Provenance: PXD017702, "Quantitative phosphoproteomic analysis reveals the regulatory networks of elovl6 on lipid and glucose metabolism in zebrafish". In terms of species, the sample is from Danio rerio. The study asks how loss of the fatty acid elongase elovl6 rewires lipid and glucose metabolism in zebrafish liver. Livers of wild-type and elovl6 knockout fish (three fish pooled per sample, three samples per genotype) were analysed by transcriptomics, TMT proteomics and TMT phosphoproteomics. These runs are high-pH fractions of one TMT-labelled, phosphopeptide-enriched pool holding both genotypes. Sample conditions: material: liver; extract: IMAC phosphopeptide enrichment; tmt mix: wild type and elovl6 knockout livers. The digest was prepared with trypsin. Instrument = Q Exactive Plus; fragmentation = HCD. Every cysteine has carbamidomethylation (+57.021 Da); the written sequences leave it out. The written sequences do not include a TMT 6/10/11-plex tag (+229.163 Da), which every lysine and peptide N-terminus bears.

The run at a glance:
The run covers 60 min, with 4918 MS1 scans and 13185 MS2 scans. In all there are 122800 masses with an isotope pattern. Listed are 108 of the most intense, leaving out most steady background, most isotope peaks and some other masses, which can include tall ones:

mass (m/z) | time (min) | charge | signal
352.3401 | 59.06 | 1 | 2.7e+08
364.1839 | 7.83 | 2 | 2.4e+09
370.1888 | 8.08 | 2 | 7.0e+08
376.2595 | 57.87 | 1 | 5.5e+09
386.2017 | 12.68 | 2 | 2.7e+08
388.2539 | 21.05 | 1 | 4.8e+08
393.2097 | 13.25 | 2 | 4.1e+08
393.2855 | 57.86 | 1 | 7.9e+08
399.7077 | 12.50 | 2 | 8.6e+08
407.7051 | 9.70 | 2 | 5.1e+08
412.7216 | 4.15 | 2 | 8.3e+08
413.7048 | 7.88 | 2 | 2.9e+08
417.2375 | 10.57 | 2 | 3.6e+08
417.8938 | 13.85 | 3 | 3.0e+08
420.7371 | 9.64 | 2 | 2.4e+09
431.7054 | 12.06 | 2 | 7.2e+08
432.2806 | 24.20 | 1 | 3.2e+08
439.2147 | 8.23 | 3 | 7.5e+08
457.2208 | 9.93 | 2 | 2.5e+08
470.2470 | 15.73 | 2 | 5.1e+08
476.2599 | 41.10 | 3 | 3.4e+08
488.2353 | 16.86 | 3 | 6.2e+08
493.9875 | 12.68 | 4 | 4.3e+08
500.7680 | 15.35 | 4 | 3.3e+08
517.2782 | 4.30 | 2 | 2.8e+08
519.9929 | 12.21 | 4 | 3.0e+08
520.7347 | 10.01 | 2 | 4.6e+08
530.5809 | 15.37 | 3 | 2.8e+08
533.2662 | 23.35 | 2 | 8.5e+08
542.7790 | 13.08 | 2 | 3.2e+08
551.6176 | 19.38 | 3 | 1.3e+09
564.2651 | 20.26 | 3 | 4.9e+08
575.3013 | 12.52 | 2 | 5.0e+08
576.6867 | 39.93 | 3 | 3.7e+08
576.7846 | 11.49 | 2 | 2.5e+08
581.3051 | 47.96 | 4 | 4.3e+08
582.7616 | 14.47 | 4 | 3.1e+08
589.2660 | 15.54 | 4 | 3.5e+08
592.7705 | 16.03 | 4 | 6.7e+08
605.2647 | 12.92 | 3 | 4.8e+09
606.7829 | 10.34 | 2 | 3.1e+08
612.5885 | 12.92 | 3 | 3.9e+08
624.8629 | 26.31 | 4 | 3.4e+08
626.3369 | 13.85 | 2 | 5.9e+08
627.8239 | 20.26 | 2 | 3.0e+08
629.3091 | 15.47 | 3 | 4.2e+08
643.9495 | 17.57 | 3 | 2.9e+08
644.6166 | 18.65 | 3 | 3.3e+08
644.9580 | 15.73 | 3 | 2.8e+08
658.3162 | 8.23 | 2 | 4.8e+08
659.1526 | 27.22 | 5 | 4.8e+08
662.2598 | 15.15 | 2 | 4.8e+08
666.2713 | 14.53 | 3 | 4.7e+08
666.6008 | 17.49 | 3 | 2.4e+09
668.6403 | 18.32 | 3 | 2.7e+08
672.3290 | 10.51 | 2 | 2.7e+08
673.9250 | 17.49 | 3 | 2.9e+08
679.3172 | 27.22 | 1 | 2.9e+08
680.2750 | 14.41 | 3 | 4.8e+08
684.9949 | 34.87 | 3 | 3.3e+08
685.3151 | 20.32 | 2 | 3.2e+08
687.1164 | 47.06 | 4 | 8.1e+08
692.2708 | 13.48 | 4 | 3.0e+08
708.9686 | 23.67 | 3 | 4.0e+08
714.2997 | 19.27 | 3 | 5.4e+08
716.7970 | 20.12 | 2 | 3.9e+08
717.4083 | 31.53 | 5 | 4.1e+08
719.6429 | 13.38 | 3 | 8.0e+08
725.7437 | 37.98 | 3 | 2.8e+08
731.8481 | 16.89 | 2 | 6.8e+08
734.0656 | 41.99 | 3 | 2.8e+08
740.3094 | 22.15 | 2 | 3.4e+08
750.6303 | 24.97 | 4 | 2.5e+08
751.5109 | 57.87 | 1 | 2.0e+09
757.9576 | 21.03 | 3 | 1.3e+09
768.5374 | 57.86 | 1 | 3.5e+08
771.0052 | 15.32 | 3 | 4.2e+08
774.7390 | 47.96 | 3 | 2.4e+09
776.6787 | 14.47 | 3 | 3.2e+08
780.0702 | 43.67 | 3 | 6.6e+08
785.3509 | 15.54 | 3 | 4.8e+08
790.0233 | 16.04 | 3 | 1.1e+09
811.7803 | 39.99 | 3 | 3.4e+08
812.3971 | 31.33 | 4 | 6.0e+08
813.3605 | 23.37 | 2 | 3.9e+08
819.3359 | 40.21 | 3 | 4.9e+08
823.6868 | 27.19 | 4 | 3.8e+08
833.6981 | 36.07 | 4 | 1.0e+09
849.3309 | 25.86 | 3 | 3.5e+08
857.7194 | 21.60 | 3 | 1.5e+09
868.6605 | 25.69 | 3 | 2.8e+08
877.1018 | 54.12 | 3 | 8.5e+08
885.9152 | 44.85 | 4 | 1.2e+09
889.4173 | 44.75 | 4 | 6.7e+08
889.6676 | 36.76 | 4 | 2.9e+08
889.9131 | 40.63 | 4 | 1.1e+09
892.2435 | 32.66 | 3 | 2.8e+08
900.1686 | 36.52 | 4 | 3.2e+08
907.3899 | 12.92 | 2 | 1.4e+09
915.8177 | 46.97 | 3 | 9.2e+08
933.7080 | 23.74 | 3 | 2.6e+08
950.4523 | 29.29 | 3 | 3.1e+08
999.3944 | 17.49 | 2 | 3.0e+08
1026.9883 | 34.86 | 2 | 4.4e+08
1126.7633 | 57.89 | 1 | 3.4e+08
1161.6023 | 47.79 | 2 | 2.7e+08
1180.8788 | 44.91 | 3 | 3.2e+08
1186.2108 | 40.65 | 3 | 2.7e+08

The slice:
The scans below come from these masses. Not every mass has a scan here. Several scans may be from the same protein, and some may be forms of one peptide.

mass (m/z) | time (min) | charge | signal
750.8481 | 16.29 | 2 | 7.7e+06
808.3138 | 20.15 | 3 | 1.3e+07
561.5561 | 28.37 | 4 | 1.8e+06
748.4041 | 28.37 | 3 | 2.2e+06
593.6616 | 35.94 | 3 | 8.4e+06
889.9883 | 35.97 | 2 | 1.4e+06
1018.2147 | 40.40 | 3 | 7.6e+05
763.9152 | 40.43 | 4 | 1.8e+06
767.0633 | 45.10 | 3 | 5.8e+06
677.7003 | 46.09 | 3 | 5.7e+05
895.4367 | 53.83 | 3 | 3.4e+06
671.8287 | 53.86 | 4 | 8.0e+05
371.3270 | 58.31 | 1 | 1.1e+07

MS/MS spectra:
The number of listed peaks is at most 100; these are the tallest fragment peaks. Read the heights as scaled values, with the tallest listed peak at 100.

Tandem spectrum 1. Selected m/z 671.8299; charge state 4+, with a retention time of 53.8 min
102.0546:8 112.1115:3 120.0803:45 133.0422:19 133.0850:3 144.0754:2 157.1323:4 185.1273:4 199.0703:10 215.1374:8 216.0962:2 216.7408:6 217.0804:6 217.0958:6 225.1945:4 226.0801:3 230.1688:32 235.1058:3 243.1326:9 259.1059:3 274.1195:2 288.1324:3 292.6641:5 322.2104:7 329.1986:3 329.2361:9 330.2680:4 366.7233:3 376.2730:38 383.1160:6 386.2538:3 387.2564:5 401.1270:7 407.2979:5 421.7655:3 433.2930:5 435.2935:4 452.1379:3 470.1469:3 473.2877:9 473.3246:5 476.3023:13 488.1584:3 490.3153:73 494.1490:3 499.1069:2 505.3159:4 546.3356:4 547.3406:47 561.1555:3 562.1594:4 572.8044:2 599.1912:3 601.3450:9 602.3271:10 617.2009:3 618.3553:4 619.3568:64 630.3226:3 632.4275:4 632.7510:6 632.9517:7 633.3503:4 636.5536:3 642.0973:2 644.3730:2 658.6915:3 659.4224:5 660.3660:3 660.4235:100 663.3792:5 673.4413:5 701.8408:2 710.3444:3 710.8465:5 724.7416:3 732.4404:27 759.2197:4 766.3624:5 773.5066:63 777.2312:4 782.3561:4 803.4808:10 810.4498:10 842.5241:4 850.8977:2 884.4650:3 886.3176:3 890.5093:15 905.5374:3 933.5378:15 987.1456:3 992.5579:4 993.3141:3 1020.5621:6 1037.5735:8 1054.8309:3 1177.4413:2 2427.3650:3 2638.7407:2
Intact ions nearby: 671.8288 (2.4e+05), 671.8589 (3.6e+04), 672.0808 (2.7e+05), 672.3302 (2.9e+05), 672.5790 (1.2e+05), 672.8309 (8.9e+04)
Fragment ions: 376.2730 y1+; 490.3153 y2+; 619.3568 y3+; 732.4404 y4+; 366.7233 y4++; 803.4808 y5+; 890.5093 y6+; 1037.5735 y7+; 329.2361 b1+; 476.3023 b2+; 547.3406 b3+; 660.4235 b4+; 773.5066 b5+; 933.5378 b6+; 1020.5621 b7+; 473.2877 y2-NH3+; 601.3450 y3-H2O+; 602.3271 y3-NH3+; 632.4275 a4+; 905.5374 a6+; 157.1323 int(AL-CO); 185.1273 int(AL); 199.0703 int(SE-H2O); 215.1374 int(LE-CO); 217.0804 int(SE); 217.0958 int(FS-H2O); 235.1058 int(FS); 243.1326 int(LE); 274.1195 int(IC); 499.1069 int(SES(+79.97)D); 102.0546 imm. E; 120.0803 imm. F; 133.0422 imm. C(cam); 230.1688 tag ion
Peptide call: VFALICSES(+79.97)DSEFSALENK
Conf.: 60%
Not ruled out: VFALICSESDS(+79.97)EFSALENK (35%)
The site of the modification is ambiguous.

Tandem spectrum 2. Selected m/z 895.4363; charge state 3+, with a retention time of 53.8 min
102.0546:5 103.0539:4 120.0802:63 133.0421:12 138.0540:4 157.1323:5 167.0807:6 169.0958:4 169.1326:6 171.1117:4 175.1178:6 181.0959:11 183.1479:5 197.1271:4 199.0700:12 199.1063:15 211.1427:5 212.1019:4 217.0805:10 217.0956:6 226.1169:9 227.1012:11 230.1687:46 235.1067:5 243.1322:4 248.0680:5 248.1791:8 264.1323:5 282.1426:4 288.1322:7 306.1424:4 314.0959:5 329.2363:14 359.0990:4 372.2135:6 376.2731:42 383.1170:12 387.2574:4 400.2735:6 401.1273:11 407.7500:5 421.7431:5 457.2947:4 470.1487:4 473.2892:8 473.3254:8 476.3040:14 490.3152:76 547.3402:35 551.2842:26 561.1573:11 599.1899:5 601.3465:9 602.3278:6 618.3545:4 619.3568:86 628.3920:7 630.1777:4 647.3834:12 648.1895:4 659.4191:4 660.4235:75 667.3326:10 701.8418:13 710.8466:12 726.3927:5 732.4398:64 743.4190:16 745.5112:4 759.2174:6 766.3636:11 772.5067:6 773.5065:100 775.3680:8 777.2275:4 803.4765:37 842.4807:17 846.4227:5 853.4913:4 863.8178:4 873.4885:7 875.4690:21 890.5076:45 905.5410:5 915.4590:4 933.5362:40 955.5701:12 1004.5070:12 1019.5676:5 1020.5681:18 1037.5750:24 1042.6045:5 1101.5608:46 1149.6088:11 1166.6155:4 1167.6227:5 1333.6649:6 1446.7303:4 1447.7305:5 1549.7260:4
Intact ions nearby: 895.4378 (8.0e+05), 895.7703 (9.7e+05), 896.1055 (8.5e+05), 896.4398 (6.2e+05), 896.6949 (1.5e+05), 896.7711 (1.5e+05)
Fragment ions: 376.2731 y1+; 490.3152 y2+; 619.3568 y3+; 732.4398 y4+; 803.4765 y5+; 890.5076 y6+; 1037.5750 y7+; 1166.6155 y8+; 329.2363 b1+; 476.3040 b2+; 547.3402 b3+; 660.4235 b4+; 773.5065 b5+; 933.5362 b6+; 1020.5681 b7+; 1149.6088 b8+; 473.2892 y2-NH3+; 601.3465 y3-H2O+; 602.3278 y3-NH3+; 873.4885 y6-NH3+; 1019.5676 y7-H2O+; 1333.6649 b10-H3PO4+; 1549.7260 b12-H3PO4+; 745.5112 a5+; 905.5410 a6+; 199.0700 int(SE-H2O); 217.0805 int(SE); 217.0956 int(FS-H2O); 235.1067 int(FS); 243.1322 int(LE); 248.0680 int(CS); 288.1322 int(FSA-H2O); 306.1424 int(FSA); 102.0546 imm. E; 120.0802 imm. F; 133.0421 imm. C(cam); 230.1687 tag ion; 1167.6227 y8+ M+1
Peptide call: VFALICSES(+79.97)DSEFSALENK
Conf.: 90%
Not ruled out: VFALICSESDS(+79.97)EFSALENK (10%)
The site of the modification is ambiguous.

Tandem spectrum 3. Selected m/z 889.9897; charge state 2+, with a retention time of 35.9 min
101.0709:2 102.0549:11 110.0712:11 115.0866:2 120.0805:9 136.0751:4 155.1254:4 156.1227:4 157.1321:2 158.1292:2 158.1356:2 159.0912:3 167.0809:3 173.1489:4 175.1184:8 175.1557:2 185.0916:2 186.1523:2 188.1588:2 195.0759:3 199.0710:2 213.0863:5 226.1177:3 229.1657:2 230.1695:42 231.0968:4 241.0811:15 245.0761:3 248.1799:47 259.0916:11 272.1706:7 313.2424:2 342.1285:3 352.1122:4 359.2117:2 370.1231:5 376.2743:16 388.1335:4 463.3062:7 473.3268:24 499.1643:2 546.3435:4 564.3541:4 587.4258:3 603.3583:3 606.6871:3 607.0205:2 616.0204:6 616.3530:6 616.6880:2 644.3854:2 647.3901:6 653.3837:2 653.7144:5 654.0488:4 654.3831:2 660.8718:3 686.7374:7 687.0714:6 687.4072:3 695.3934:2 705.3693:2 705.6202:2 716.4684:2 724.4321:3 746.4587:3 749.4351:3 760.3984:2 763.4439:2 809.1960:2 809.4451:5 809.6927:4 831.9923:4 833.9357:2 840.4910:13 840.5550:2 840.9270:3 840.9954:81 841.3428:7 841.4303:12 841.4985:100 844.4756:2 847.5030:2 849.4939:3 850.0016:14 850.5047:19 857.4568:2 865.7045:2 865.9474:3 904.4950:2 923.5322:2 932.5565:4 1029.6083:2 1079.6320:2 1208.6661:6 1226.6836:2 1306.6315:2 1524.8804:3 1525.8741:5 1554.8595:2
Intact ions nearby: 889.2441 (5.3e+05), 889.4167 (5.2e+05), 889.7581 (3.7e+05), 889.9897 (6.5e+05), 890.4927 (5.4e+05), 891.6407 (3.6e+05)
Fragment ions: 376.2743 y1+; 473.3268 y2+; 749.4351 y4+; 359.2117 b1+; 716.4684 b2+; 932.5565 b4-H3PO4+; 1079.6320 b5-H3PO4+; 1208.6661 b6-H3PO4+; 840.9954 precursor-H3PO4++; 102.0549 imm. E; 120.0805 imm. F; 230.1695 tag ion; 841.4985 precursor-H3PO4++ M+1
Peptide call: EKFS(+79.97)FEPK
Conf.: 99%

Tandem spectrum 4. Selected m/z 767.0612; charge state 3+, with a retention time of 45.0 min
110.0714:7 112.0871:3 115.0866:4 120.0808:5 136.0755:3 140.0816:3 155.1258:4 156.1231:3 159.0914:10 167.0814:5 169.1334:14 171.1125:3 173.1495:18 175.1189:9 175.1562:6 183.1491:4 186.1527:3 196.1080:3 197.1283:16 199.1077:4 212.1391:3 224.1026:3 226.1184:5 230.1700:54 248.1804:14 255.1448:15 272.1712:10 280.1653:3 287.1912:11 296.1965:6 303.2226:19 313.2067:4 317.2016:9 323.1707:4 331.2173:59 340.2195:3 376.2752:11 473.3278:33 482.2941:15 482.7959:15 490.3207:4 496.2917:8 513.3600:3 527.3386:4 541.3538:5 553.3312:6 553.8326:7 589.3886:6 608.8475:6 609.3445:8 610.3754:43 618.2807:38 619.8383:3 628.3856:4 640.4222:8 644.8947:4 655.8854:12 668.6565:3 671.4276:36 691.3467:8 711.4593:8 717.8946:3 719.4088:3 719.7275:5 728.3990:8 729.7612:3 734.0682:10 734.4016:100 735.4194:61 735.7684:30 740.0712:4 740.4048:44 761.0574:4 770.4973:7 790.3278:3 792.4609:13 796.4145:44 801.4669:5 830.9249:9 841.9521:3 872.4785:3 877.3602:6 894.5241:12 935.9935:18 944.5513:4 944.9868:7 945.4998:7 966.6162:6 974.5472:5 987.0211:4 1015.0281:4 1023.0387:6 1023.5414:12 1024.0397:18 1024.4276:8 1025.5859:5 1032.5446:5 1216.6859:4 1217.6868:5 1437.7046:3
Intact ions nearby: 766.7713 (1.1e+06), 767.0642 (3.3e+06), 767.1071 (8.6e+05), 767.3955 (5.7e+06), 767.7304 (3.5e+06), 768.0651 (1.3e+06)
Fragment ions: 175.1189 y1+; 272.1712 y2+; 618.2807 y4+; 790.3278 y6+; 877.3602 y7+; 1024.4276 y8+; 691.3467 y9++; 796.4145 y11++; 331.2173 b1+; 541.3538 b3+; 255.1448 y2-NH3+; 830.9249 y12-H3PO4++; 935.9935 y14-H3PO4++; 610.3754 b4-H3PO4+; 589.3886 b7-H3PO4++; 792.4609 b11-H3PO4++; 872.4785 b12-H3PO4++; 303.2226 a1+; 513.3600 a3+; 734.4016 precursor-H3PO4+++; 761.0574 precursor-H2O+++; 112.0871 imm. R-NH3; 120.0808 imm. F; 159.0914 imm. W; 230.1700 tag ion
Peptide call: TPLS(+79.97)PIKFSGDCWPR
Conf.: 99%

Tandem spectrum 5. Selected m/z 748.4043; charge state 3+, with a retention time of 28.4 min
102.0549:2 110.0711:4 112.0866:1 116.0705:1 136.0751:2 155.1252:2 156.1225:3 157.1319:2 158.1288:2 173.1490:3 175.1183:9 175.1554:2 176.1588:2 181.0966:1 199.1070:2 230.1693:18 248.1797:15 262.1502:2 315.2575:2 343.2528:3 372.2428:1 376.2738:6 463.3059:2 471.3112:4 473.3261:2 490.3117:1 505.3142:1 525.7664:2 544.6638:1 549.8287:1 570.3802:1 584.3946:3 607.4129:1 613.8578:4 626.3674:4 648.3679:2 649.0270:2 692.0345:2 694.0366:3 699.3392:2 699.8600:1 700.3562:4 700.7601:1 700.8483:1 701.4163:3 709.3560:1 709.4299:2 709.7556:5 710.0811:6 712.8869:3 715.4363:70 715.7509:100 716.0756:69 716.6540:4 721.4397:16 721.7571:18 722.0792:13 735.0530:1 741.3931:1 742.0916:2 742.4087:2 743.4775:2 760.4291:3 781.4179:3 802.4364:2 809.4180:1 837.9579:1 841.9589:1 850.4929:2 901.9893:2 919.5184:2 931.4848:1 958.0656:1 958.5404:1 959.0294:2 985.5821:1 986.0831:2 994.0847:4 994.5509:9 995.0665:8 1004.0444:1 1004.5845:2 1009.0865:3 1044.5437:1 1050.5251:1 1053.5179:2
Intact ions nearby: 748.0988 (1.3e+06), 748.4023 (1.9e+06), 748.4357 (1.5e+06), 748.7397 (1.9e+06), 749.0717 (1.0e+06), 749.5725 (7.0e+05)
Fragment ions: 376.2738 y1+; 463.3059 y2+; 626.3674 y3+; 741.3931 y4+; 549.8287 y5++; 613.8578 y6++; 343.2528 b1+; 471.3112 b2+; 584.3946 b3+; 850.4929 b5+; 809.4180 b9++; 648.3679 y7-H3PO4++; 712.8869 y8-H3PO4++; 781.4179 y9-H3PO4++; 837.9579 y10-H3PO4++; 901.9893 y11-H3PO4++; 919.5184 b6-H3PO4+; 760.4291 b9-H3PO4++; 841.9589 b10-H3PO4++; 315.2575 a1+; 102.0549 imm. E; 110.0711 imm. H; 136.0751 imm. Y; 230.1693 tag ion
Peptide call: LQLHES(+79.97)QKDYSK
Conf.: 99%

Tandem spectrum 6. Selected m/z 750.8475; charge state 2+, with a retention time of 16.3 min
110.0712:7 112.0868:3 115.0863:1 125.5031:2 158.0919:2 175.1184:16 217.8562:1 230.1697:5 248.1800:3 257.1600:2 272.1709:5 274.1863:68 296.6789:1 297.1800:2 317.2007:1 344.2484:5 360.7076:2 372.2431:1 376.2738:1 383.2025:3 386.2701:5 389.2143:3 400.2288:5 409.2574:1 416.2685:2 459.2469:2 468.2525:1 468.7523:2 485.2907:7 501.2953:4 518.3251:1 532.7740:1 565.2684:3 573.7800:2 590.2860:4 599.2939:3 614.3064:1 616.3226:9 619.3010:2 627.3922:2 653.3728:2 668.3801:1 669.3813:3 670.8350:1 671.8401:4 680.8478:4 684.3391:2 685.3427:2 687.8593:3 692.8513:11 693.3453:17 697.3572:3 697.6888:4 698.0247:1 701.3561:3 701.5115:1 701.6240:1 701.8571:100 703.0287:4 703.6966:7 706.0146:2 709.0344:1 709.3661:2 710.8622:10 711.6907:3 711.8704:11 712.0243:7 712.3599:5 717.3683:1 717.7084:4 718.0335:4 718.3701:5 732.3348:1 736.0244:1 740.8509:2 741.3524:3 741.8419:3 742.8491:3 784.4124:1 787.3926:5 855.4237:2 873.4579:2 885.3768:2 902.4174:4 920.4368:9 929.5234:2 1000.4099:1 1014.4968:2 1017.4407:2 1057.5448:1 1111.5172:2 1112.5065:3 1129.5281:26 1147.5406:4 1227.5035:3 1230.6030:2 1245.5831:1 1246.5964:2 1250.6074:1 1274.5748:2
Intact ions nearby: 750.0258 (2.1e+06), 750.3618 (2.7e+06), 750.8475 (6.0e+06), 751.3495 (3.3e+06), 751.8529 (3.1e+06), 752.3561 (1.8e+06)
Fragment ions: 175.1184 y1+; 274.1863 y2+; 389.2143 y3+; 619.3010 y5+; 718.3701 y6+; 386.2701 b1+; 501.2953 b2+; 616.3226 b3+; 1227.5035 b8+; 158.0919 y1-NH3+; 257.1600 y2-NH3+; 787.3926 y7-H3PO4+; 902.4174 y8-H3PO4+; 1017.4407 y9-H3PO4+; 599.2939 b3-NH3+; 685.3427 b4-H3PO4+; 784.4124 b5-H3PO4+; 1014.4968 b7-H3PO4+; 1129.5281 b8-H3PO4+; 565.2684 b8-H3PO4++; 701.8571 precursor-H3PO4++; 741.8419 precursor-H2O++; 112.0868 imm. R-NH3; 230.1697 tag ion
Peptide call: RDDS(+79.97)VTEDVR
Conf.: 99%

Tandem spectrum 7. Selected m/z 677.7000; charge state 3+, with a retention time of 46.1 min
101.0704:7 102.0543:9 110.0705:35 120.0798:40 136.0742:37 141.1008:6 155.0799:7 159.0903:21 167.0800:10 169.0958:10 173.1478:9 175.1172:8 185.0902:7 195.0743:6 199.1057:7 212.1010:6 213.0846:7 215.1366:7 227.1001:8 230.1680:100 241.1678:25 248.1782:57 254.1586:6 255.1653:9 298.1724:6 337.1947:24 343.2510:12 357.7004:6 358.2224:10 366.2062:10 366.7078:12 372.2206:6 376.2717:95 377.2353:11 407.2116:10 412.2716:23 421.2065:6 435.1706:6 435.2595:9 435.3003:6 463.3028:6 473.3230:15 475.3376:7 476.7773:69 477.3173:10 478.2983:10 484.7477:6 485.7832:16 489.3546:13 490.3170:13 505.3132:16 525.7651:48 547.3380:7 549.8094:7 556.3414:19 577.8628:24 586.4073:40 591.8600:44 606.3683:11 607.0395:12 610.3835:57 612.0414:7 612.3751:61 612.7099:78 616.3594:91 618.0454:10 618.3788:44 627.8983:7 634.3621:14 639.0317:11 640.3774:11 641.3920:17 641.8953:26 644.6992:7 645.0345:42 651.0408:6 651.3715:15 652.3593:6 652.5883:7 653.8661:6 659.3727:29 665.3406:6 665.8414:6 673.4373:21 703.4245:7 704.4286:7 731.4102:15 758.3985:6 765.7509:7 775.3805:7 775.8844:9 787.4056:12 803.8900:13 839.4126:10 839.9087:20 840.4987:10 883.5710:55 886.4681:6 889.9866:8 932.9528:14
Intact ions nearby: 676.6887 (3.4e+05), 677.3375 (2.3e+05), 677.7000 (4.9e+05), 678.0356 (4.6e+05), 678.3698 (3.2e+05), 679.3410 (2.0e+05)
Fragment ions: 376.2717 y1+; 489.3546 y2+; 586.4073 y3+; 673.4373 y4+; 883.5710 y6+; 659.3727 y9++; 377.2353 b1+; 490.3170 b2+; 547.3380 b3+; 610.3835 y9-H3PO4++; 616.3594 b4-H3PO4+; 435.2595 b6-H3PO4++; 525.7651 b7-H3PO4++; 645.0345 precursor-H3PO4+++; 298.1724 int(PLS); 435.1706 int(PRT(+79.97)); 120.0798 imm. F; 230.1680 tag ion
Peptide call: FLGS(+79.97)PRT(+79.97)PLSPIK
Conf.: 99%

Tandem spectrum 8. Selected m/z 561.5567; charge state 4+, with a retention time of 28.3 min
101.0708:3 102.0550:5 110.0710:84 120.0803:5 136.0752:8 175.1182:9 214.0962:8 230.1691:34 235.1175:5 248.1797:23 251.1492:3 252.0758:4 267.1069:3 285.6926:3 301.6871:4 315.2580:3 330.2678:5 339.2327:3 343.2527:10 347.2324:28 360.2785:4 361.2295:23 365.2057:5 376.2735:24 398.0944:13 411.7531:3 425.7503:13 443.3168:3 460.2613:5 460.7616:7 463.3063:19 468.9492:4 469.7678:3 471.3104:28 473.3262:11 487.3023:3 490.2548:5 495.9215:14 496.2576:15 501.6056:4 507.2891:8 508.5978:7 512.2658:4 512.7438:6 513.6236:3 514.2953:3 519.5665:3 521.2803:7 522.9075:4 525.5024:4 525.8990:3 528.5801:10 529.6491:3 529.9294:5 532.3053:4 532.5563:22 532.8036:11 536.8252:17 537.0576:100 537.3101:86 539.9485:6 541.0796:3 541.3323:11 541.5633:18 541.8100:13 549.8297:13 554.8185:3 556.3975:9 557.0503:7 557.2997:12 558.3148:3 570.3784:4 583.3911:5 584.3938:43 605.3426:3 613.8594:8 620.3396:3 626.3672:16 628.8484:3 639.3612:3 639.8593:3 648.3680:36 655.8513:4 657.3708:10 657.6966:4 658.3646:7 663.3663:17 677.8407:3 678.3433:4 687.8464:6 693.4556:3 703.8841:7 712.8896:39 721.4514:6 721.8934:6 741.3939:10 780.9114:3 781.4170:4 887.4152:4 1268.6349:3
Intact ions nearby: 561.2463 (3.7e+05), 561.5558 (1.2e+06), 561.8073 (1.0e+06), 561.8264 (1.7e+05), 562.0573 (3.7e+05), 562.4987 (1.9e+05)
The same neutral mass as scan 5, in a different charge state and at about the same time. Shared peaks include scan 5's b2+, b3+, y1+, y2+, y3+, y4+, y5++ and y6++.
Fragment ions: 376.2735 y1+; 463.3063 y2+; 626.3672 y3+; 741.3939 y4+; 549.8297 y5++; 613.8594 y6++; 343.2527 b1+; 471.3104 b2+; 584.3938 b3+; 721.4514 b4+; 361.2295 b4++; 425.7503 b5++; 501.6056 b8+++; 539.9485 b9+++; 605.3426 y6-NH3++; 648.3680 y7-H3PO4++; 712.8896 y8-H3PO4++; 781.4170 y9-H3PO4++; 460.2613 b6-H3PO4++; 315.2580 a1+; 443.3168 a2+; 556.3975 a3+; 693.4556 a4+; 537.0576 precursor-H3PO4++++; 557.0503 precursor-H2O++++; 557.2997 precursor-NH3++++; 251.1492 int(LH); 267.1069 int(HE); 101.0708 imm. Q; 102.0550 imm. E; 110.0710 imm. H; 136.0752 imm. Y; 230.1691 tag ion; 537.3101 precursor-H3PO4++++ M+1
Peptide call: LQLHES(+79.97)QKDYSK
Conf.: 99%

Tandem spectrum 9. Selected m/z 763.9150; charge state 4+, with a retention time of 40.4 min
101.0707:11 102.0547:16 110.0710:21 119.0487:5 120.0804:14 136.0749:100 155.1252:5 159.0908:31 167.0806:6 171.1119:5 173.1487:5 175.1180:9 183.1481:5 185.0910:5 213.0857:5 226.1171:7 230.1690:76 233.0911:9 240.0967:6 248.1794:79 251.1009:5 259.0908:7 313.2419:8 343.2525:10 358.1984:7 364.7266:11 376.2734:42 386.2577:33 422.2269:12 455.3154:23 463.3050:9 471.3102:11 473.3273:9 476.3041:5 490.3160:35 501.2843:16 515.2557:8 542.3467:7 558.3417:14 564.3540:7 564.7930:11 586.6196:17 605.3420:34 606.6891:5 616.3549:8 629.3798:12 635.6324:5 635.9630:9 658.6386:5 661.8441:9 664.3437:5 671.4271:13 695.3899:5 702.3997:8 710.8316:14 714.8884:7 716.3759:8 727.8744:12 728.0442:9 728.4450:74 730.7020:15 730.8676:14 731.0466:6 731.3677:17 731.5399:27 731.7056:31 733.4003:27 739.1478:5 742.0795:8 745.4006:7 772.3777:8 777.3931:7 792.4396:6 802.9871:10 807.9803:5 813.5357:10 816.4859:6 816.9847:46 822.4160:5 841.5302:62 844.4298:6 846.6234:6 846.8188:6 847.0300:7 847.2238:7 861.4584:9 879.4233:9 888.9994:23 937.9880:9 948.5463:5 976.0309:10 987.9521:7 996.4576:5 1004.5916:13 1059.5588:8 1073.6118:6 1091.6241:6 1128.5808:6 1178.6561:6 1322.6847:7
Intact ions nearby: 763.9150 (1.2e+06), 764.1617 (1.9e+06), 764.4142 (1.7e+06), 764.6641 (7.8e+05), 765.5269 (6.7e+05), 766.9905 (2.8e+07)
Fragment ions: 376.2734 y1+; 490.3160 y2+; 605.3420 y3+; 733.4003 y4+; 861.4584 y5+; 1059.5588 y7+; 710.8316 y10++; 937.9880 y12++; 343.2525 b1+; 471.3102 b2+; 558.3417 b3+; 671.4271 b4+; 728.4450 b5+; 841.5302 b6+; 1004.5916 b7+; 1091.6241 b8+; 1178.6561 b9+; 816.9847 b11++; 716.3759 y4-NH3+; 358.1984 y4-H2O++; 844.4298 y5-NH3+; 422.2269 y5-H2O++; 1128.5808 y8-H3PO4+; 564.7930 y8-H3PO4++; 1322.6847 y10-H3PO4+; 661.8441 y10-H3PO4++; 888.9994 y12-H3PO4++; 976.0309 y14-H3PO4++; 1073.6118 b8-H2O+; 807.9803 b11-H2O++; 948.5463 b14-H3PO4++; 813.5357 a6+; 167.0806 int(SP-H2O); 171.1119 int(LG); 185.0910 int(SP); 233.0911 int(YS-H2O); 251.1009 int(YS); 455.3154 int(PK); 542.3467 int(SPK); 629.3798 int(SSPK); 101.0707 imm. Q; 136.0749 imm. Y; 230.1690 tag ion
Peptide call: IQSLGLYSSPKPPS(+79.97)PTQQDNK
Conf.: 99%

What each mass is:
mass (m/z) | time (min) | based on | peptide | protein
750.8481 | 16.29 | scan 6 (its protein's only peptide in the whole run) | RDDS(+79.97)VTEDVR | nbeal2 (rests on one peptide)
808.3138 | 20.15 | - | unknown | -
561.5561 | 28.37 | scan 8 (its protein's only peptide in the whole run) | LQLHES(+79.97)QKDYSK | cttn (rests on one peptide)
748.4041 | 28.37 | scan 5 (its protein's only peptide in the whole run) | LQLHES(+79.97)QKDYSK | cttn (rests on one peptide)
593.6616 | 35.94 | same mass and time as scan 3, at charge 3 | EKFS(+79.97)FEPK | rps6kb1b
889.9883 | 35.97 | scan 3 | EKFS(+79.97)FEPK | rps6kb1b
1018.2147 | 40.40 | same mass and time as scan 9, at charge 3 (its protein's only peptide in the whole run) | IQSLGLYSSPKPPS(+79.97)PTQQDNK | fam83c (rests on one peptide)
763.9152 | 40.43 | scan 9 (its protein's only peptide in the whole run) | IQSLGLYSSPKPPS(+79.97)PTQQDNK | fam83c (rests on one peptide)
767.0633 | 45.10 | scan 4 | TPLS(+79.97)PIKFSGDCWPR | rps6kb1b
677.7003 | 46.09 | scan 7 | FLGS(+79.97)PRT(+79.97)PLSPIK | rps6kb1b
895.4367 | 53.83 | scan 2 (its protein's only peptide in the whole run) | VFALICSES(+79.97)DSEFSALENK (site uncertain) | nvl (rests on one peptide)
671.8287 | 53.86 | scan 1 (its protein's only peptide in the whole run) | VFALICSES(+79.97)DSEFSALENK (site uncertain) | nvl (rests on one peptide)
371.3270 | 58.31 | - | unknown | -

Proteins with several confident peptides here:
- Scans 3, 4 and 7: 3 peptides of Ribosomal protein S6 kinase (rps6kb1b, Q802Y7). These scans cover residues 398-405 and 412-432 of its 502 residues.